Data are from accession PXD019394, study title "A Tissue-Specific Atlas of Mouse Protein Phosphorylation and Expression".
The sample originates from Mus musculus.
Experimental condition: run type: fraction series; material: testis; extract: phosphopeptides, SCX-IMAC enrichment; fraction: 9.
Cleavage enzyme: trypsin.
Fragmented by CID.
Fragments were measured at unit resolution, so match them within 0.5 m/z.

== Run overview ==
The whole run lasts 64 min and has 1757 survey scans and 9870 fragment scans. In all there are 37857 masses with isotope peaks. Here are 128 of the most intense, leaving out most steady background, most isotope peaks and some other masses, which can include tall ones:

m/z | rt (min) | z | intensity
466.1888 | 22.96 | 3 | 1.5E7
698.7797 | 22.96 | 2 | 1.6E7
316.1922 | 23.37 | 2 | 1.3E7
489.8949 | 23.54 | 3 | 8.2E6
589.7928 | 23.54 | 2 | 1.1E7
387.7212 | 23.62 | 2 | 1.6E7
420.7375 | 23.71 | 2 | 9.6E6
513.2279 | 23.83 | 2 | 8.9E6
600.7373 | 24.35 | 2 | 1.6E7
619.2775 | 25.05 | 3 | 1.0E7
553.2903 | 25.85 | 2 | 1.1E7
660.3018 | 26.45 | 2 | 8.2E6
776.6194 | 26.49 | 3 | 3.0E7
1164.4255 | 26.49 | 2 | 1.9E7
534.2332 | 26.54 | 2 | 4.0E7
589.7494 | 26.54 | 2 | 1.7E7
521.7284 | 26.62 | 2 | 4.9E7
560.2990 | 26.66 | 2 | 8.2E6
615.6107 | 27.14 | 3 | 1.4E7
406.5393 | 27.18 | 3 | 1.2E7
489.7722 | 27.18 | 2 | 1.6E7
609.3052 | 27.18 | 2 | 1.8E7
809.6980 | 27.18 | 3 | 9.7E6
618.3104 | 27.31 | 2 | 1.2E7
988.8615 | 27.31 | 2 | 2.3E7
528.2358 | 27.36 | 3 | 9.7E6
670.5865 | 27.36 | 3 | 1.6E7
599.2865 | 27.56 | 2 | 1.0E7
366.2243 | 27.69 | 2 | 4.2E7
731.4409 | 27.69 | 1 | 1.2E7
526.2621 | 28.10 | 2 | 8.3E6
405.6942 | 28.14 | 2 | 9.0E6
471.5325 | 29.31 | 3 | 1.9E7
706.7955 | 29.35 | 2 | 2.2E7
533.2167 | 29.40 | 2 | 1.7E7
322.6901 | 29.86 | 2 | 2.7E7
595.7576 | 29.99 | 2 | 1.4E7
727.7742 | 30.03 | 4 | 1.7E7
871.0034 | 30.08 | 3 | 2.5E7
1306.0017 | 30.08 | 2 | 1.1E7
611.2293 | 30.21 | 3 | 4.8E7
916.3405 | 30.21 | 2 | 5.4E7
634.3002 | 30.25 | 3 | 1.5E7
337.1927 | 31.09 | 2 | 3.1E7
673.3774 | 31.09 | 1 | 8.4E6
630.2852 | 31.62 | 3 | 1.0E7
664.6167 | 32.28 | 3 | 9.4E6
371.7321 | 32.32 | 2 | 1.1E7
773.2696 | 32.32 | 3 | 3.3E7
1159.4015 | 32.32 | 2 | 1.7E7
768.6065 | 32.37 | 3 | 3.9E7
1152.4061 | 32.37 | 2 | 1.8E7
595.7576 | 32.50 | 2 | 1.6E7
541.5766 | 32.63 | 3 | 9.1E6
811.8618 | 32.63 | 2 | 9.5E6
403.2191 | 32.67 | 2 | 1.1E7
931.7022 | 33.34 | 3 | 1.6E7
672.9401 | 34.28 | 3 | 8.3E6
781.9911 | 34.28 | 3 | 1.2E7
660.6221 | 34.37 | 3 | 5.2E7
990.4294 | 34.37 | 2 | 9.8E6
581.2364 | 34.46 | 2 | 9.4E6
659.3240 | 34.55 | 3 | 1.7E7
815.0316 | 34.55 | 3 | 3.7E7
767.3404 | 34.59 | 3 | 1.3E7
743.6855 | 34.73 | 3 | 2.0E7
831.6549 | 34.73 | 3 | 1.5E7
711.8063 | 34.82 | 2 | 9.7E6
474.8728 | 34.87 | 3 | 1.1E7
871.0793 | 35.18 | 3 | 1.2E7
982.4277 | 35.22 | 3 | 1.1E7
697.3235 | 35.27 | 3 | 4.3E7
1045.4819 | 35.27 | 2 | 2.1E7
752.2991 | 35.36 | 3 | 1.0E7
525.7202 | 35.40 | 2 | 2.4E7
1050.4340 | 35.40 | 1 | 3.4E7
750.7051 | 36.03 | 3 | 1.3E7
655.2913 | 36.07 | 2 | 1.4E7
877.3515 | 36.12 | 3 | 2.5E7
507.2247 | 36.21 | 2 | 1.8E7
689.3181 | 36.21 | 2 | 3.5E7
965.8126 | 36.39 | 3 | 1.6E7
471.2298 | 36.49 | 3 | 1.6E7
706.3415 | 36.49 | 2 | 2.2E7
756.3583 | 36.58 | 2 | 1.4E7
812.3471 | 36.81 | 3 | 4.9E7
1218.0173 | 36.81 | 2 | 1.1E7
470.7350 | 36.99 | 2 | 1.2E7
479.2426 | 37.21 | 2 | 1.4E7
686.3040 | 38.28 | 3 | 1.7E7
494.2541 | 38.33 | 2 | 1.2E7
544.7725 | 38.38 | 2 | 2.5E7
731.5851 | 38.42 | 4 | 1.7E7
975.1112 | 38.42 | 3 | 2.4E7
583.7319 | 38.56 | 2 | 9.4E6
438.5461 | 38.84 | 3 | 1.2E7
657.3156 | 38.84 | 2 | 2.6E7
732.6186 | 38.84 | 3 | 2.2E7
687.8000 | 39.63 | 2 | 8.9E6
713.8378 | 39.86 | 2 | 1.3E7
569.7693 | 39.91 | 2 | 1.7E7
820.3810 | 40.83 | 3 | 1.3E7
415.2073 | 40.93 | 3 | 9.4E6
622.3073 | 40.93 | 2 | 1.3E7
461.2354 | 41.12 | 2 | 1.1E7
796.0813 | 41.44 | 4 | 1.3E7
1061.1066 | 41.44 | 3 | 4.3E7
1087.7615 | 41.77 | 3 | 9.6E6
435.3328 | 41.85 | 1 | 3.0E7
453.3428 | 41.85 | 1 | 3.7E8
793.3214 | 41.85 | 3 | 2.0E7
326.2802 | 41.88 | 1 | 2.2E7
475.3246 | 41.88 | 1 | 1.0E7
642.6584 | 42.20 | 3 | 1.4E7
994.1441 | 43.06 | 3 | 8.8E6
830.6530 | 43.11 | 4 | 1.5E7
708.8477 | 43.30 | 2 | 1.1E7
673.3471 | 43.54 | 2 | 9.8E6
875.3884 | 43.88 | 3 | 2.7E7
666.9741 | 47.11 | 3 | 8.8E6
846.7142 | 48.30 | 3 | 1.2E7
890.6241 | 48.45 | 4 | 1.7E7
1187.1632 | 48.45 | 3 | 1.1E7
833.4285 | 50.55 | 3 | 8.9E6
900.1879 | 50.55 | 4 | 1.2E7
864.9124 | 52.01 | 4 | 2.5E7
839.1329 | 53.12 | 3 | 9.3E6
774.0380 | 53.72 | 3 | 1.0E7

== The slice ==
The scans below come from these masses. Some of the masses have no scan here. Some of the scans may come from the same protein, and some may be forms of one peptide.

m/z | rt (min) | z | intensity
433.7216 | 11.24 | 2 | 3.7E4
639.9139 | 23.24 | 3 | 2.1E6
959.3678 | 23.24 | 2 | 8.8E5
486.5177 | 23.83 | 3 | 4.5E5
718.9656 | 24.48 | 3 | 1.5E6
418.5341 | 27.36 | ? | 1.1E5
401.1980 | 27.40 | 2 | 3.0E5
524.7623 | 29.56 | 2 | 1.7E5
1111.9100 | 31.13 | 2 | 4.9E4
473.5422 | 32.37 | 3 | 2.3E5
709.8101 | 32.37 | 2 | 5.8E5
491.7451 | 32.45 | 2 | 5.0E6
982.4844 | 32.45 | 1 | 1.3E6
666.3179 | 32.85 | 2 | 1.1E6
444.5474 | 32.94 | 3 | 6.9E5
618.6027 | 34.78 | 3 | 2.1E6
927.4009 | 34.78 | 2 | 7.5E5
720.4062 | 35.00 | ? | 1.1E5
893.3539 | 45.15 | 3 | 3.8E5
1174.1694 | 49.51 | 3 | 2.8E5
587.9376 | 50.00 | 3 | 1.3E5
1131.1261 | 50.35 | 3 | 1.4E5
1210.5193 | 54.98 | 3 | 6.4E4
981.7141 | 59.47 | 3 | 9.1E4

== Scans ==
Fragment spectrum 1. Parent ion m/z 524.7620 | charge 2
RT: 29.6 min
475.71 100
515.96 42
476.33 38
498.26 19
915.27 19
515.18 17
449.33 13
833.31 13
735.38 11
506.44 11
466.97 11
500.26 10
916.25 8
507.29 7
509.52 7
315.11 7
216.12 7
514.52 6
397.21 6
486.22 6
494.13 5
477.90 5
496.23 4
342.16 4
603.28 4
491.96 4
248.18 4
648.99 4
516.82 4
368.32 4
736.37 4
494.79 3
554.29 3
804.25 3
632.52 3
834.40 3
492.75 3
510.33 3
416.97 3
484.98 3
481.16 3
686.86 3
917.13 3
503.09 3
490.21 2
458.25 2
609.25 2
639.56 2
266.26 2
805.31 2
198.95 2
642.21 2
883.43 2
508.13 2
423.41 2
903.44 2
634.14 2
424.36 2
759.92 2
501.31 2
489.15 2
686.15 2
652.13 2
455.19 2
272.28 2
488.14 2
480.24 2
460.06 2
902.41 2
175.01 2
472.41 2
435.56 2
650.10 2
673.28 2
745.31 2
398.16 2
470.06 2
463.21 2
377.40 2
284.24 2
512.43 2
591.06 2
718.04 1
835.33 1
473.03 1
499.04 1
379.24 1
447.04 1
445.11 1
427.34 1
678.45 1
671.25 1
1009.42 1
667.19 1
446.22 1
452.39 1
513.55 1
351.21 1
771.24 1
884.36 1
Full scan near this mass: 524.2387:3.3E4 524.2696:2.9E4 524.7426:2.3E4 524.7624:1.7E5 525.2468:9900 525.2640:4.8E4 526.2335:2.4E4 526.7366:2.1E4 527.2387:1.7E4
Top hit: SQGS[+79.9663]LVLHK
Confidence in the match: firm, 99%
Not ruled out: none close
Peaks accounted for:
prec-H3PO4++	475.71
prec-H2O++	515.96
y7	833.31
y7-H3PO4	735.38
b2	216.12
y3	397.21
y4	496.23
b4-H3PO4	342.16
y7-H3PO4 13C	736.37
b6-H3PO4	554.29
b8-H3PO4	804.25
y7 13C	834.40
y5	609.25
b2-NH3	198.95
b6-H2O	634.14
b5-H3PO4	455.19
y3 13C	398.16

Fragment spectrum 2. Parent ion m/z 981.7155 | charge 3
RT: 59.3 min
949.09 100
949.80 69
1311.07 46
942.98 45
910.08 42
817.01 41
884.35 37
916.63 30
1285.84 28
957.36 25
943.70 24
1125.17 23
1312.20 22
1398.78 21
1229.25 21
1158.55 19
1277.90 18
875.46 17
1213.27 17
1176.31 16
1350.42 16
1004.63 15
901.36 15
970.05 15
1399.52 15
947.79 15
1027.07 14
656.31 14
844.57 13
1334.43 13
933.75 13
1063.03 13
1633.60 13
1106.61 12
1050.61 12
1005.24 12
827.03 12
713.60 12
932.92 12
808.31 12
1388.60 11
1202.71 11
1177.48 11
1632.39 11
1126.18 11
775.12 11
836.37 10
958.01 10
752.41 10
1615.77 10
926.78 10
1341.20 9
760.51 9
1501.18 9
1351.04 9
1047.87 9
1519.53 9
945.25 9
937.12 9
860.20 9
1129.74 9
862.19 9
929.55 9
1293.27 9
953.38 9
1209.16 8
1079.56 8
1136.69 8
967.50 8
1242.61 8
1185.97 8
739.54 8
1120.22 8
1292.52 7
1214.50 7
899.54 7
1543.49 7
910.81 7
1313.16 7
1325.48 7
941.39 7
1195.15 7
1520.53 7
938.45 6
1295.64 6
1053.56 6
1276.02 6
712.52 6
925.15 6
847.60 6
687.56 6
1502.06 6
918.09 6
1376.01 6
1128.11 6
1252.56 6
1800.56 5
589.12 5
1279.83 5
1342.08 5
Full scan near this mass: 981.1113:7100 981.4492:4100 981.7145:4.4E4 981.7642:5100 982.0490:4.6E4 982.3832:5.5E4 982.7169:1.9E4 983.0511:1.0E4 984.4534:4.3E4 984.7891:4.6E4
Top hit: EDLESMDKEVDDILGEGS[+79.9663]DDS[+79.9663]DIEK
Confidence in the match: firm, 99%
Not ruled out: none close
Peaks accounted for:
prec-H3PO4+++	949.09
y17-H3PO4++	949.80
y11	1311.07
b16++	910.08
b14++	817.01
y15++	884.35
y9	1125.17
y11 13C	1312.20
y21++ or b22-H3PO4++	1229.25
b22++	1277.90
y11-H3PO4	1213.27
b10	1176.31
y23++ or b24-H3PO4++	1350.42
y8-H3PO4	970.05
y9-H3PO4	1027.07
y11++	656.31
b23++	1334.43
y16++	933.75
y14++	827.03
b10 13C	1177.48
b14	1632.39
y9 13C	1126.18
b15-H2O++	836.37
b13	1519.53
y22++ or y11-H2O	1293.27
b19++	1079.56
b20++ or y20-H3PO4++	1136.69
b23-H2O++	1325.48
b13 13C	1520.53
b17++	938.45
y12++	712.52
b16-H2O	1800.56

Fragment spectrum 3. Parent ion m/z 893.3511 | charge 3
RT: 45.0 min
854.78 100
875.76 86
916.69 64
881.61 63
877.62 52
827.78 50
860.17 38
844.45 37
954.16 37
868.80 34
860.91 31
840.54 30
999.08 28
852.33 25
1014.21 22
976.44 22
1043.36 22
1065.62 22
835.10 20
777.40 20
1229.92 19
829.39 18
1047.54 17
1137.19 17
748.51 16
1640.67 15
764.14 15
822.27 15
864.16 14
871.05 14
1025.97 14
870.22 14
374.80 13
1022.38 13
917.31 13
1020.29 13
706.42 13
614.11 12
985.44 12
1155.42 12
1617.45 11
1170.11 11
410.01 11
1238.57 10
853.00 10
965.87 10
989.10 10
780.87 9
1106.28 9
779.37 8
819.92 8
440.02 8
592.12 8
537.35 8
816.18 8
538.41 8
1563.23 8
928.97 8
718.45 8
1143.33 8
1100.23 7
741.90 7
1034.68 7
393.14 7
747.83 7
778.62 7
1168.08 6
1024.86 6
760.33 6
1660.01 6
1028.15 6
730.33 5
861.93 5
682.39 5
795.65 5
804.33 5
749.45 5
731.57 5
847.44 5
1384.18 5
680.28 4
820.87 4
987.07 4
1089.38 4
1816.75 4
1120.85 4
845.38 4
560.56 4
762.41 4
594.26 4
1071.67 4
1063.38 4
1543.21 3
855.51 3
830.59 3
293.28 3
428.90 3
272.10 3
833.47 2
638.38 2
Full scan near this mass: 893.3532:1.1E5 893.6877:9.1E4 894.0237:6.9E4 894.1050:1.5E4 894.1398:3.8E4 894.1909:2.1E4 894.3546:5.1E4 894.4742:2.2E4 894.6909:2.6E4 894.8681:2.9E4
Top hit: QRPSYDVFEDS[+79.9663]DDS[+79.9663]EPGGPPAPR
Confidence in the match: good, 90%
Not ruled out: QRPS[+79.9663]YDVFEDSDDS[+79.9663]EPGGPPAPR - speculative, 5%
The doubt is over which residue is modified.
Peaks accounted for (best match):
y16++	916.69
y9	877.62
prec-H3PO4+++	860.91
b14-H3PO4++	852.33
b16++	1014.21
b8-NH3	976.44
b17++	1043.36
b7-NH3	829.39
y8	748.51
b18-H3PO4++	1022.38
b21-H3PO4++	1155.42
y5	537.35
y20-H3PO4++	1100.23
b12++	760.33
y8 13C	749.45
y6	594.26
b7-NH3 13C	830.59
y2	272.10

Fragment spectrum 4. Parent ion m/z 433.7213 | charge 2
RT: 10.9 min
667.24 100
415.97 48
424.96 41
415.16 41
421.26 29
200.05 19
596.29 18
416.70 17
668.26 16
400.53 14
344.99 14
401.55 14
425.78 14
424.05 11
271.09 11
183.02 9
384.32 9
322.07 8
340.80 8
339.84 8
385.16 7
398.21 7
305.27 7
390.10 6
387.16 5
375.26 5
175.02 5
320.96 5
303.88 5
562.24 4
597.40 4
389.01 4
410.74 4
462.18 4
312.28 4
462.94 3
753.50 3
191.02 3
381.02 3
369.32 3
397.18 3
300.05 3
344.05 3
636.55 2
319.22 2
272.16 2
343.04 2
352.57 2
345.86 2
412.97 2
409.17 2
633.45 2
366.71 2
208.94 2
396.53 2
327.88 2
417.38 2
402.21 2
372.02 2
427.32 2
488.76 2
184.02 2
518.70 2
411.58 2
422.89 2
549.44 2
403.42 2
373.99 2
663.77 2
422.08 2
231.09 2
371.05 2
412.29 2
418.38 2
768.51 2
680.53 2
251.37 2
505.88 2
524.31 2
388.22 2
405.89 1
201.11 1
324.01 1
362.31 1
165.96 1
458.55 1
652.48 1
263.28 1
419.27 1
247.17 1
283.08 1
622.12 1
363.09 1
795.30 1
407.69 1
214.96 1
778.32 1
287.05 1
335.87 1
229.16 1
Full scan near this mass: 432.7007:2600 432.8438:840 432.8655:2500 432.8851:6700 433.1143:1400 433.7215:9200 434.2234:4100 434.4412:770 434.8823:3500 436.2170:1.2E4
Top hit: AQAYQTGK
Confidence in the match: tentative, 40%
Not ruled out: none close
Peaks accounted for:
y6	667.24
prec-H2O++	424.96
y4-H2O	415.16
b2	200.05
y5	596.29
y6 13C	668.26
b3	271.09
b2-NH3	183.02
y7++	398.21
y3	305.27
b5	562.24
y5 13C	597.40

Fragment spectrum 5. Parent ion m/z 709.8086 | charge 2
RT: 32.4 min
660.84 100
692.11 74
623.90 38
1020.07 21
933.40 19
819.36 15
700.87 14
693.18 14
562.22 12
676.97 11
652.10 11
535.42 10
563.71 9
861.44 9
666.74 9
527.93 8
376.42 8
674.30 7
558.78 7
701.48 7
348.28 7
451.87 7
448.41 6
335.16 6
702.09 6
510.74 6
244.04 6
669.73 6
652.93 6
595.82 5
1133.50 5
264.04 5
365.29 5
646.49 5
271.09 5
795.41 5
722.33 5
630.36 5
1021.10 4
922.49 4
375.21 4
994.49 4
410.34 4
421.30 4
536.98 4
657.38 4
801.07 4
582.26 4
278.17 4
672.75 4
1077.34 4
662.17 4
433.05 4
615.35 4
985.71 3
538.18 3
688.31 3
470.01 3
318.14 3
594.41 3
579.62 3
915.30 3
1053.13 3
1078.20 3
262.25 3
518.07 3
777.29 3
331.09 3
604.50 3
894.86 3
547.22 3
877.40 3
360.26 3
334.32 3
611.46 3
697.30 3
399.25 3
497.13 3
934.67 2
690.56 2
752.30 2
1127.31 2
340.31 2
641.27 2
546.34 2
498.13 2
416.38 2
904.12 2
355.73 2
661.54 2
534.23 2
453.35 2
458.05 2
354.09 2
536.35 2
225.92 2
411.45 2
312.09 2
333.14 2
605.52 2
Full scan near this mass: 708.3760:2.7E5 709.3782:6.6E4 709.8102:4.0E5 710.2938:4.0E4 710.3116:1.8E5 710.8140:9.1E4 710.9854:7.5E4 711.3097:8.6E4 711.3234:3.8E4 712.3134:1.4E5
Top hit: GDILSNPC[+57.0215]HT[+79.9663]PK
Confidence in the match: firm, 99%
Not ruled out: none close
Peaks accounted for:
prec-H3PO4++	660.84
y10++	623.90
y7	933.40
y6	819.36
prec-H2O++	700.87
y4	562.22
y2	244.04
y9	1133.50
y5	722.33
y8-H3PO4	922.49
b9	994.49
b6-H2O	582.26
b10-H3PO4	1077.34
b10-H3PO4 13C	1078.20
b7	697.30
b4	399.25

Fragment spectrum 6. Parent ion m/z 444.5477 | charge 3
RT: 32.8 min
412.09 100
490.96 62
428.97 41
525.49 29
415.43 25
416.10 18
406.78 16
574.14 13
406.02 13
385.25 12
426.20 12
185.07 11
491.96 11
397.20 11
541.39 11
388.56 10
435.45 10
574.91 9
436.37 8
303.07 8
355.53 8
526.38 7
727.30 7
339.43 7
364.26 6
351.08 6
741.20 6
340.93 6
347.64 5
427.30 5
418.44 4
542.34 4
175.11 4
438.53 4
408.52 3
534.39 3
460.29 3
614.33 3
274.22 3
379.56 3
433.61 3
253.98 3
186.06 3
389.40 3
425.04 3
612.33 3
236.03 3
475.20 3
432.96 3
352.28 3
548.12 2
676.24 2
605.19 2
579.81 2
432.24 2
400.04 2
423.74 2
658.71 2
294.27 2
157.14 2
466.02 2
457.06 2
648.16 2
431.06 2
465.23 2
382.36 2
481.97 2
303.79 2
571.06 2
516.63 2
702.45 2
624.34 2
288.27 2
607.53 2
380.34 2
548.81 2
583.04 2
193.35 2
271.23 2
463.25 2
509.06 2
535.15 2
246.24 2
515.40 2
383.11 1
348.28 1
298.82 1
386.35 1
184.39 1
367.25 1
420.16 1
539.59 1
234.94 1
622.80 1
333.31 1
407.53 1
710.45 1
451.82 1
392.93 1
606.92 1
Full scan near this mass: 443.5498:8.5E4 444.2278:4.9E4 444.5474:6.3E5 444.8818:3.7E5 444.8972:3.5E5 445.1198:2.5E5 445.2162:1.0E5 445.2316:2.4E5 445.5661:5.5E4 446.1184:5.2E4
Top hit: SPS[+79.9663]PRPNMPIR
Confidence in the match: firm, 98%
Not ruled out: none close
Peaks accounted for:
prec-H3PO4+++	412.09
y8++	490.96
y9-H3PO4++	525.49
y9++ or y10-H3PO4++	574.14
y3	385.25
b2	185.07
b5++ or b6-H3PO4++	303.07
y6	727.30
b4-H3PO4	351.08
y1	175.11
b5	605.19
y3 13C	386.35

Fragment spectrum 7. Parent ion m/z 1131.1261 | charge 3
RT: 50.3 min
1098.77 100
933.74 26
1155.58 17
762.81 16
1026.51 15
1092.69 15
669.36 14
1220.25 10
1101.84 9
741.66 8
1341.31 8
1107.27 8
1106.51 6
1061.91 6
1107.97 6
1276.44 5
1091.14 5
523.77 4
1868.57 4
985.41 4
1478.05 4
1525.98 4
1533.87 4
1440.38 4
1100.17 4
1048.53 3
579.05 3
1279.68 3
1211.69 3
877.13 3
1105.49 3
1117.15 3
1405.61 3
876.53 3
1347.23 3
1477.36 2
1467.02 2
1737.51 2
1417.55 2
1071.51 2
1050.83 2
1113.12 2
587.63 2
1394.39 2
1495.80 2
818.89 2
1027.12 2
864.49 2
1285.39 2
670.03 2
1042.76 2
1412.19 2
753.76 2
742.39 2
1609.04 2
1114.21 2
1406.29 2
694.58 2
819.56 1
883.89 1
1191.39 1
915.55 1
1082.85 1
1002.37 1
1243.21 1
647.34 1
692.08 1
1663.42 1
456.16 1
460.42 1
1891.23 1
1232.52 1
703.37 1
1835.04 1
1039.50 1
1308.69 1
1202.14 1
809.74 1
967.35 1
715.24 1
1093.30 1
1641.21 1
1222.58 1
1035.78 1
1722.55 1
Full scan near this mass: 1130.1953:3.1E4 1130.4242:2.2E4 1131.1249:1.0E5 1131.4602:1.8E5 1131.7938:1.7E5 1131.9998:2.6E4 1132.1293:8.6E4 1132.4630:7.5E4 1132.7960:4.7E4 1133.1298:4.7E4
Top hit: [+42.0106]-S[+79.9663]DLGSEELEEEGENDLGEYEGERNEVGER
Confidence in the match: fair, 65%
Not ruled out: [+42.0106]-SDLGS[+79.9663]EELEEEGENDLGEYEGERNEVGER - speculative, 30%
The doubt is over which residue is modified.
Peaks accounted for (best match):
prec-H3PO4+++	1098.77
y16++	933.74
y20++	1155.58
y13++	762.81
y18++	1026.51
y11++	669.36
y21++	1220.25
y23++	1341.31
y22++	1276.44
y19++	1091.14
b16	1868.57
y24++	1405.61
y15++	876.53
b15-H2O	1737.51
b25-H3PO4++	1417.55
b27-H3PO4++	1495.80
y14++	818.89

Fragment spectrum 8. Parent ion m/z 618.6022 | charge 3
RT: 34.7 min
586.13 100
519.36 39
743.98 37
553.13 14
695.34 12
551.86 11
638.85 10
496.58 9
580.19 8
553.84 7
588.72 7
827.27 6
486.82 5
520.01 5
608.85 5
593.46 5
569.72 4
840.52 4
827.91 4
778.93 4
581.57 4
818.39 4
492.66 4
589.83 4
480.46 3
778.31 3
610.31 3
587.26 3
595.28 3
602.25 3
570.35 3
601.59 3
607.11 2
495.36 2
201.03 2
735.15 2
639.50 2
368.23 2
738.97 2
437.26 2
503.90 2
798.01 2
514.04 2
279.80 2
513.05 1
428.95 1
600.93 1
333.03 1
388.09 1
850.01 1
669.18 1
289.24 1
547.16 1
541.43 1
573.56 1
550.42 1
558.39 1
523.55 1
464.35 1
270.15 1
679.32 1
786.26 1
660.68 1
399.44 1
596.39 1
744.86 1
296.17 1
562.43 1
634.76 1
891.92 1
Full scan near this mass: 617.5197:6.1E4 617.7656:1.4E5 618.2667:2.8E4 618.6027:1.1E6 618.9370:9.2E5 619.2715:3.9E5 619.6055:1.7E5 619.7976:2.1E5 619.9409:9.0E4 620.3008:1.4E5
Top hit: SLS[+79.9663]PLGGRDES[+79.9663]PVSHR
Confidence in the match: firm, 98%
Not ruled out: none close
Peaks accounted for:
prec-H3PO4+++	586.13
y14-H3PO4+++	519.36
y13++	743.98
y12++	695.34
y14+++	551.86
y11++	638.85
y13+++	496.58
y14++	827.27
b15++	840.52
y14-H3PO4++	778.31
y10++	610.31
y5	595.28
b2	201.03
y5 13C	596.39

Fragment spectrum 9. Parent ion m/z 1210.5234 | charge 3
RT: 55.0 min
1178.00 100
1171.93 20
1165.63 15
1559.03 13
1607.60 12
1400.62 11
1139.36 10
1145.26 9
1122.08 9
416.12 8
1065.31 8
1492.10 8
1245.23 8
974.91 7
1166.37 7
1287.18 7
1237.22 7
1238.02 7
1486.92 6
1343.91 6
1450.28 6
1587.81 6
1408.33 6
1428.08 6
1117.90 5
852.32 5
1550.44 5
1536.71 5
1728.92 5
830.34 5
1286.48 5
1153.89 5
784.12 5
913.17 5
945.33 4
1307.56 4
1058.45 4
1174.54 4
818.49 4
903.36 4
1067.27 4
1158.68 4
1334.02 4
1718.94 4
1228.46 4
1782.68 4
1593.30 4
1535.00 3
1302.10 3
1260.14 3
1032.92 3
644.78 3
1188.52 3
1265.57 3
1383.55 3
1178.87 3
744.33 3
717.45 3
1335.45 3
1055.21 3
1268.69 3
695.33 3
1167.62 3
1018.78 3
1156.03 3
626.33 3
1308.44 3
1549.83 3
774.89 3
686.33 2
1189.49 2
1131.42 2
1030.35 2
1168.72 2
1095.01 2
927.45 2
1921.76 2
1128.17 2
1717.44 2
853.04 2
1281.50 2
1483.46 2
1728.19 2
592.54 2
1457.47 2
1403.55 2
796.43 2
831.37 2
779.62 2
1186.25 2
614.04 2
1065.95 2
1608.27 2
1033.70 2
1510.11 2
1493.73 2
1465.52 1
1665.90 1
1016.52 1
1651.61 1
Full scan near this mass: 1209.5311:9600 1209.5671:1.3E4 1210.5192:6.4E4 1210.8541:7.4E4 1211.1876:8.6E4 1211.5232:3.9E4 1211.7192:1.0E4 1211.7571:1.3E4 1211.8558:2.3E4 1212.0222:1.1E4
Top hit: GKDET[+79.9663]DS[+79.9663]PTVHLGLDSDSESELVIDLGEDPSGR
Confidence in the match: speculative, 10%
Not ruled out: GKDETDSPTVHLGLDS[+79.9663]DS[+79.9663]ESELVIDLGEDPSGR - speculative, 10%; GKDETDSPTVHLGLDS[+79.9663]DSES[+79.9663]ELVIDLGEDPSGR - speculative, 10%; GKDETDS[+79.9663]PTVHLGLDS[+79.9663]DSESELVIDLGEDPSGR - speculative, 10%
The doubt is over which residue is modified.
Peaks accounted for (best match):
prec-H3PO4+++	1178.00
b21-NH3++ or b21-H2O++	1171.93
b29-H3PO4++	1559.03
b29++ or b30-H3PO4++	1607.60
b25++	1400.62
y4	416.12
y14	1486.92
b26-H3PO4++	1408.33
b28++	1550.44
y8	830.34
b23++	1286.48
y9	945.33
y7	717.45
b21-H3PO4++	1131.42
y9-H2O	927.45
y8 13C	831.37

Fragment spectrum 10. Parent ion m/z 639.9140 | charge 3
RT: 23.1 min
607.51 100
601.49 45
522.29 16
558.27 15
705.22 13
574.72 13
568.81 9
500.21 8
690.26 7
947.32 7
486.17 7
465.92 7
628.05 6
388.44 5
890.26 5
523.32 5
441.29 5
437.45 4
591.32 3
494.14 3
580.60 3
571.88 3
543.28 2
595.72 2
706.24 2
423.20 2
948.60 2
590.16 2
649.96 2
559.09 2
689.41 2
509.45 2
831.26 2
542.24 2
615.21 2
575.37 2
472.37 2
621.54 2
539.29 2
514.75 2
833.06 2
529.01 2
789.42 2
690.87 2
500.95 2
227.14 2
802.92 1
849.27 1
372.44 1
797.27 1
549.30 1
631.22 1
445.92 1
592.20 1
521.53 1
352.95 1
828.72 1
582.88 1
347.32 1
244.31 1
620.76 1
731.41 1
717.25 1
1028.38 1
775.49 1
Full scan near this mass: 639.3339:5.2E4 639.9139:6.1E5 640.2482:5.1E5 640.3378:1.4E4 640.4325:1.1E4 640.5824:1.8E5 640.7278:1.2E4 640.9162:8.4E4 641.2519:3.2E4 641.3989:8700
Top hit: SRKS[+79.9663]PS[+79.9663]PAGGGSS[+79.9663]PYSR
Confidence in the match: good, 90%
Not ruled out: S[+79.9663]RKSPS[+79.9663]PAGGGSS[+79.9663]PYSR - speculative, 5%
The doubt is over which residue is modified.
Peaks accounted for (best match):
prec-H3PO4+++	607.51
y4	522.29
y11++	558.27
b6-H3PO4	705.22
y9	947.32
b8++	486.17
y8	890.26
y4 13C	523.32
b4-H3PO4	441.29
b8-H3PO4++	437.45
y5-H3PO4	591.32
b10-H3PO4++	494.14
b11++	571.88
b10++	543.28
b6-H3PO4 13C	706.24
b13-H3PO4++	649.96
y5	689.41
y5-H3PO4 13C	592.20

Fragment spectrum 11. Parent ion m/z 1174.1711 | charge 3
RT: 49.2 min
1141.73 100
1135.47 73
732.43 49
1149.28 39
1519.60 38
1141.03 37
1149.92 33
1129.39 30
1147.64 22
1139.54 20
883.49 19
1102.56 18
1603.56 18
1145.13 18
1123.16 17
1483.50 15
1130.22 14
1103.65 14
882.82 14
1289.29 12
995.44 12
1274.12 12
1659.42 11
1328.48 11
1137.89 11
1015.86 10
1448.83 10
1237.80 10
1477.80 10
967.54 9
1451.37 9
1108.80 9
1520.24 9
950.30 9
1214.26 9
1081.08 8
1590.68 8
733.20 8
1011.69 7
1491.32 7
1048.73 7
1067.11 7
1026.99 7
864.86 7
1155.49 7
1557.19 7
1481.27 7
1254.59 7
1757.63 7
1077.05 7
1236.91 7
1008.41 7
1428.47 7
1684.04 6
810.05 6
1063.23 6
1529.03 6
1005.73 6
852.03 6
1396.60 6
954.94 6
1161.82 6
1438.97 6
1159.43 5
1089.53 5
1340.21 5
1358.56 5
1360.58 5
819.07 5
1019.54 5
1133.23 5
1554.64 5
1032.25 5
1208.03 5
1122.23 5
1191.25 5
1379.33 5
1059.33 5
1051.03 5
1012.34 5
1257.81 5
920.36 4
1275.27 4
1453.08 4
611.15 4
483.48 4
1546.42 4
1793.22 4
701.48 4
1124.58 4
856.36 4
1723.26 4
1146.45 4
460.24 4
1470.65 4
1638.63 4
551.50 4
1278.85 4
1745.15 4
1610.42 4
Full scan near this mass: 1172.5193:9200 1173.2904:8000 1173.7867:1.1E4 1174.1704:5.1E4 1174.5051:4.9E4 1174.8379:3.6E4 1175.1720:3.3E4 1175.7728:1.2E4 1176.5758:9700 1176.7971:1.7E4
Top hit: VIQATTHFLQKPVPGFEEC[+57.0215]EDEVT[+79.9663]SDPAT[+79.9663]D
Confidence in the match: tentative, 50%
Not ruled out: VIQATTHFLQKPVPGFEEC[+57.0215]EDEVTS[+79.9663]DPAT[+79.9663]D - tentative, 40%
The doubt is over which residue is modified.
Peaks accounted for (best match):
prec-H3PO4+++	1141.73
b13++	732.43
b26++ or b27-H3PO4++	1519.60
b20-H2O++	1147.64
b10	1139.54
b16++	883.49
b28++	1603.56
b23++	1328.48
b21++	1214.26
y27++	1590.68
b9	1011.69
b28-H3PO4++	1554.64
b26-H3PO4++	1470.65
b22++	1278.85

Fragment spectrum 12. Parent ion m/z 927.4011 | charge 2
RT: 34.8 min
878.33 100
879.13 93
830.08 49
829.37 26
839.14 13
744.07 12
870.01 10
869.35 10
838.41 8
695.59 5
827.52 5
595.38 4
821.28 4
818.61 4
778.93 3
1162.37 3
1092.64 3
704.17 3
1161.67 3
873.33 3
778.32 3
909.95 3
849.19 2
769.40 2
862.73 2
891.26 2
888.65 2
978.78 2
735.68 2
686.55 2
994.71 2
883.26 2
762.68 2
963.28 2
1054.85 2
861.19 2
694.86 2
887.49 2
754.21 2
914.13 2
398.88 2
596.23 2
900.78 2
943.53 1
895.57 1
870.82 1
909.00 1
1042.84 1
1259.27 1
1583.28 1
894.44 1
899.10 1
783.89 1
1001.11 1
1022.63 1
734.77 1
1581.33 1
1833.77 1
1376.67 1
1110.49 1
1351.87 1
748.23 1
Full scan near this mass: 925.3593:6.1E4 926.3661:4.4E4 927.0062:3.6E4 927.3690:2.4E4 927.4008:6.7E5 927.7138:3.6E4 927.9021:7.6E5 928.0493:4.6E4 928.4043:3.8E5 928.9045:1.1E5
The same neutral mass as scan 8, at another charge and at about the same time. Shared peaks include that scan's y5, y13++ and y14++.
Top hit: SLS[+79.9663]PLGGRDES[+79.9663]PVSHR
Confidence in the match: firm, 98%
Not ruled out: none close
Peaks accounted for:
prec-H3PO4++	878.33
y13++	744.07
y14++	827.52
y5	595.38
y14-H2O++	818.61
y9	1162.37
b10	1092.64
b11-H3PO4	1161.67
y7-H2O	873.33
y14-H3PO4++	778.32
y7	891.26
y5 13C	596.23

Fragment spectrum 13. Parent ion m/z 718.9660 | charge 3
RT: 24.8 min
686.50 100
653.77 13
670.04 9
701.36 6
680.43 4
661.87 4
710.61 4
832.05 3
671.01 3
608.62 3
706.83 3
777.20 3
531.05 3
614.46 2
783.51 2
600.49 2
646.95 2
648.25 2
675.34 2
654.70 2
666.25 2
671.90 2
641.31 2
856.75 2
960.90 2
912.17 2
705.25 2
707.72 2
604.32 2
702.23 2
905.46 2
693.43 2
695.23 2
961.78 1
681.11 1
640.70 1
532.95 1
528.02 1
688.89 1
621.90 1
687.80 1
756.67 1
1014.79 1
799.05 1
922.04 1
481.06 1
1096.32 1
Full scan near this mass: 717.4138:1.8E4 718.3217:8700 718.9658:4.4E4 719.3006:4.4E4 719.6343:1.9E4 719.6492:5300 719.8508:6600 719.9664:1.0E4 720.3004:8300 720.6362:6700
Top hit: S[+79.9663]EEEQSSAS[+79.9663]VKKDETNVK
Confidence in the match: speculative, 35%
Not ruled out: S[+79.9663]EEEQSS[+79.9663]ASVKKDETNVK - speculative, 20%; SEEEQS[+79.9663]SAS[+79.9663]VKKDETNVK - speculative, 20%; S[+79.9663]EEEQS[+79.9663]SASVKKDETNVK - speculative, 10%
The doubt is over which residue is modified.
Peaks accounted for (best match):
prec-H3PO4+++	686.50
b11++	661.87
y9++	531.05
b13++	783.51

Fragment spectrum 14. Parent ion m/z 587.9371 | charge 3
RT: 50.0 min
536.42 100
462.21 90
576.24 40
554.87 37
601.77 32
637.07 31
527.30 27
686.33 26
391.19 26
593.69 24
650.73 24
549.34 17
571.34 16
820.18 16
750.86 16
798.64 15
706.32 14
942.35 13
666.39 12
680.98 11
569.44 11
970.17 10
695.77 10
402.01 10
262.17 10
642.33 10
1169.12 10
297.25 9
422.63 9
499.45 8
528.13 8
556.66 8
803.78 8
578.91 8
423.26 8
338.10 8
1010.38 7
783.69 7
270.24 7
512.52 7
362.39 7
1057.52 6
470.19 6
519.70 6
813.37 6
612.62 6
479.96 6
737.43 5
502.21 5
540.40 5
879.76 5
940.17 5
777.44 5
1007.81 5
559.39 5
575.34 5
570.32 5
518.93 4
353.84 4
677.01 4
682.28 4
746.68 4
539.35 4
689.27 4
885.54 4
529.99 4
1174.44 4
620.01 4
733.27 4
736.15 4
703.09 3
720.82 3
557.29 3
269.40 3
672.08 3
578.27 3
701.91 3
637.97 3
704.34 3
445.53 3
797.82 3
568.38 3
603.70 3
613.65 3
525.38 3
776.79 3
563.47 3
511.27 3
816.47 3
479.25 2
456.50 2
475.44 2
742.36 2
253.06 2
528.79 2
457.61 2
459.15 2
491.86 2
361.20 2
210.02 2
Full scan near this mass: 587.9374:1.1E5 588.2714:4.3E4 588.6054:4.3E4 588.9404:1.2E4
Top hit: RLS[+79.9663]TQFENLMAESR
Confidence in the match: tentative, 60%
Not ruled out: RLST[+79.9663]QFENLMAESR - speculative, 35%
The doubt is over which residue is modified.
Peaks accounted for (best match):
b9-H3PO4++	536.42
y4	462.21
b9-H2O++ or y5-NH3	576.24
prec-H3PO4+++	554.87
b10-H3PO4++	601.77
b11-H3PO4++	637.07
b11++	686.33
y3	391.19
b10++	650.73
b12++	750.86
y6	706.32
b7	942.35
b5	666.39
y2	262.17
y5++	297.25
b7-H3PO4++	422.63
b2	270.24
b6	813.37
b8-H3PO4++	479.96
y6-NH3	689.27
b12-H3PO4++	701.91
b5-H3PO4	568.38
b8++	528.79

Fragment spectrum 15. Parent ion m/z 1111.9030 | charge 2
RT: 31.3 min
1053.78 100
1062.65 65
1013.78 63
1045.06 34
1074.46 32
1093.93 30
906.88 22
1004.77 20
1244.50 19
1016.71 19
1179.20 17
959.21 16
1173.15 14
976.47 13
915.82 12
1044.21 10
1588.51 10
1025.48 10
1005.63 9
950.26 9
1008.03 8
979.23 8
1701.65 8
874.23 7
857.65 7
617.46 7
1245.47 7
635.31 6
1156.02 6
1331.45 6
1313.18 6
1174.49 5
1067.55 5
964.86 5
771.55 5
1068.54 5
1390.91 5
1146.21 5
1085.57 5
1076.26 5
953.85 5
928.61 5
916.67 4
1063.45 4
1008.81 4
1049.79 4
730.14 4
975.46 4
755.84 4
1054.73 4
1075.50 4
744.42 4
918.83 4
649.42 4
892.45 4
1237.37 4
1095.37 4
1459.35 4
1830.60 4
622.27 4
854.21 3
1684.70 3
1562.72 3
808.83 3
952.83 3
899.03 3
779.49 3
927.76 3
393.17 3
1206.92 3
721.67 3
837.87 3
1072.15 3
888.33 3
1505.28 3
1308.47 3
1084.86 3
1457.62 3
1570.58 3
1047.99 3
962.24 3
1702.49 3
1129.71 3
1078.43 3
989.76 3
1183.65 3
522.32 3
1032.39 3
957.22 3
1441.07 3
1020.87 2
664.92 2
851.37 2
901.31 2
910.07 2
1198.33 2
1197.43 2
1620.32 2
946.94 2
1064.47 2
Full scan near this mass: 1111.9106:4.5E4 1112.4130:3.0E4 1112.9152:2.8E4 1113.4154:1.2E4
Top hit: IHRS[+79.9663]SS[+79.9663]SEEASQELESDDG
Confidence in the match: speculative, 20%
Not ruled out: IHRS[+79.9663]S[+79.9663]SSEEASQELESDDG - speculative, 15%; IHRSS[+79.9663]S[+79.9663]SEEASQELESDDG - speculative, 15%; IHRS[+79.9663]SSS[+79.9663]EEASQELESDDG - speculative, 15%
The doubt is over which residue is modified.
Peaks accounted for (best match):
prec-H3PO4++	1062.65
b18++	1074.46
b15-H2O++	906.88
b10	1244.50
b17++	1016.71
y11	1179.20
b16++	959.21
b9	1173.15
b15++	915.82
b8	1044.21
b13	1588.51
b18-H3PO4++	1025.48
b16-H2O++	950.26
y9	979.23
b14	1701.65
y8-H2O	874.23
b10 13C	1245.47
y6	635.31
b11	1331.45
b10-H3PO4	1146.21
b6-H3PO4	730.14
b12	1459.35
b15	1830.60
y4	393.17
y12	1308.47
y9-NH3	962.24
b14 13C	1702.49
y10-H2O	1032.39

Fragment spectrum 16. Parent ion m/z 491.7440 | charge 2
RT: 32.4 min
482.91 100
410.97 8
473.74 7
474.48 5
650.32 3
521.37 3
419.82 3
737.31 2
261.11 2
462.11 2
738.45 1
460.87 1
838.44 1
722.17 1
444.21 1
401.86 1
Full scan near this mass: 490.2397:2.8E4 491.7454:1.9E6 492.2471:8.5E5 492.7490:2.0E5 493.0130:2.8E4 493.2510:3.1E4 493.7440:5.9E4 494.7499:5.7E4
Top hit: SGTSEFLNK
Confidence in the match: firm, 99%
Not ruled out: none close
Peaks accounted for:
prec-H2O++	482.91
y7-H2O++	410.97
y5	650.32
y4	521.37
y7++	419.82
y6	737.31
y2	261.11
b5	462.11
y6 13C	738.45

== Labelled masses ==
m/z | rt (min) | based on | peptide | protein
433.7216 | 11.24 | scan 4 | AQAYQTGK (only a guess) | Hsp90b1, if the peptide is right
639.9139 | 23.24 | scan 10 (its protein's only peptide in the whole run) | SRKS[+79.9663]PS[+79.9663]PAGGGSS[+79.9663]PYSR (site uncertain) | Cdk13 (rests on one peptide)
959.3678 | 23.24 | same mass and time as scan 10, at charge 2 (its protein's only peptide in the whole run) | SRKS[+79.9663]PS[+79.9663]PAGGGSS[+79.9663]PYSR (site uncertain) | Cdk13 (rests on one peptide)
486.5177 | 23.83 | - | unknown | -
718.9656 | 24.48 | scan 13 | S[+79.9663]EEEQSSAS[+79.9663]VKKDETNVK (only a guess) | Hnrnpc, if the peptide is right
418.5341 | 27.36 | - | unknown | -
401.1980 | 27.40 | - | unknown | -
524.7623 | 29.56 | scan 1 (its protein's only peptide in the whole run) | SQGS[+79.9663]LVLHK | Ralb (rests on one peptide)
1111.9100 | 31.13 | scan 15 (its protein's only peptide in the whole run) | IHRS[+79.9663]SS[+79.9663]SEEASQELESDDG (only a guess) | Pid1, if the peptide is right (rests on one peptide)
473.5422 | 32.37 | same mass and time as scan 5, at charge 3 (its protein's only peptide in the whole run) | GDILSNPC[+57.0215]HT[+79.9663]PK | Ssh2 (rests on one peptide)
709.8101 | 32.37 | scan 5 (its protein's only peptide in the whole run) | GDILSNPC[+57.0215]HT[+79.9663]PK | Ssh2 (rests on one peptide)
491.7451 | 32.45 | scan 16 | SGTSEFLNK | Hsp90b1
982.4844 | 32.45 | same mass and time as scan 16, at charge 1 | SGTSEFLNK | Hsp90b1
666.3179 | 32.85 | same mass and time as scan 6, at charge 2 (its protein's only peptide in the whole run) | SPS[+79.9663]PRPNMPIR | Ythdc2 (rests on one peptide)
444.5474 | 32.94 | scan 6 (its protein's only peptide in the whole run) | SPS[+79.9663]PRPNMPIR | Ythdc2 (rests on one peptide)
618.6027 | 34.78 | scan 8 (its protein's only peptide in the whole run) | SLS[+79.9663]PLGGRDES[+79.9663]PVSHR | Cdk13 (rests on one peptide)
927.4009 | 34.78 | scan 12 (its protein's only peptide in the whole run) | SLS[+79.9663]PLGGRDES[+79.9663]PVSHR | Cdk13 (rests on one peptide)
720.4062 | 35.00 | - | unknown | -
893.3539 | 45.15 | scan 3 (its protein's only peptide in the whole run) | QRPSYDVFEDS[+79.9663]DDS[+79.9663]EPGGPPAPR (site uncertain) | Kmt2b (rests on one peptide)
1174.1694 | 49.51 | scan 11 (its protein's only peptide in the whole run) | VIQATTHFLQKPVPGFEEC[+57.0215]EDEVT[+79.9663]SDPAT[+79.9663]D (site uncertain) | Fntb (rests on one peptide)
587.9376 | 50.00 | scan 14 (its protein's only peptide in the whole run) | RLS[+79.9663]TQFENLMAESR (site uncertain) | Sync (rests on one peptide)
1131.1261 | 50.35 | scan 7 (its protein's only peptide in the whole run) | [+42.0106]-S[+79.9663]DLGSEELEEEGENDLGEYEGERNEVGER (site uncertain) | Rsph1 (rests on one peptide)
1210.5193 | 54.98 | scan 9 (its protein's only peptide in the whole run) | GKDET[+79.9663]DS[+79.9663]PTVHLGLDSDSESELVIDLGEDPSGR (only a guess) | Zmynd8, if the peptide is right (rests on one peptide)
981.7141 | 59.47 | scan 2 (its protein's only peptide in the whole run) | EDLESMDKEVDDILGEGS[+79.9663]DDS[+79.9663]DIEK | Ctdp1 (rests on one peptide)

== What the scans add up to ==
- Scans 8, 10 and 12: 2 peptides of Cyclin-dependent kinase 13 (Cdk13, Q69ZA1). These scans cover residues 316-331 and 338-354 of its 1511 residues.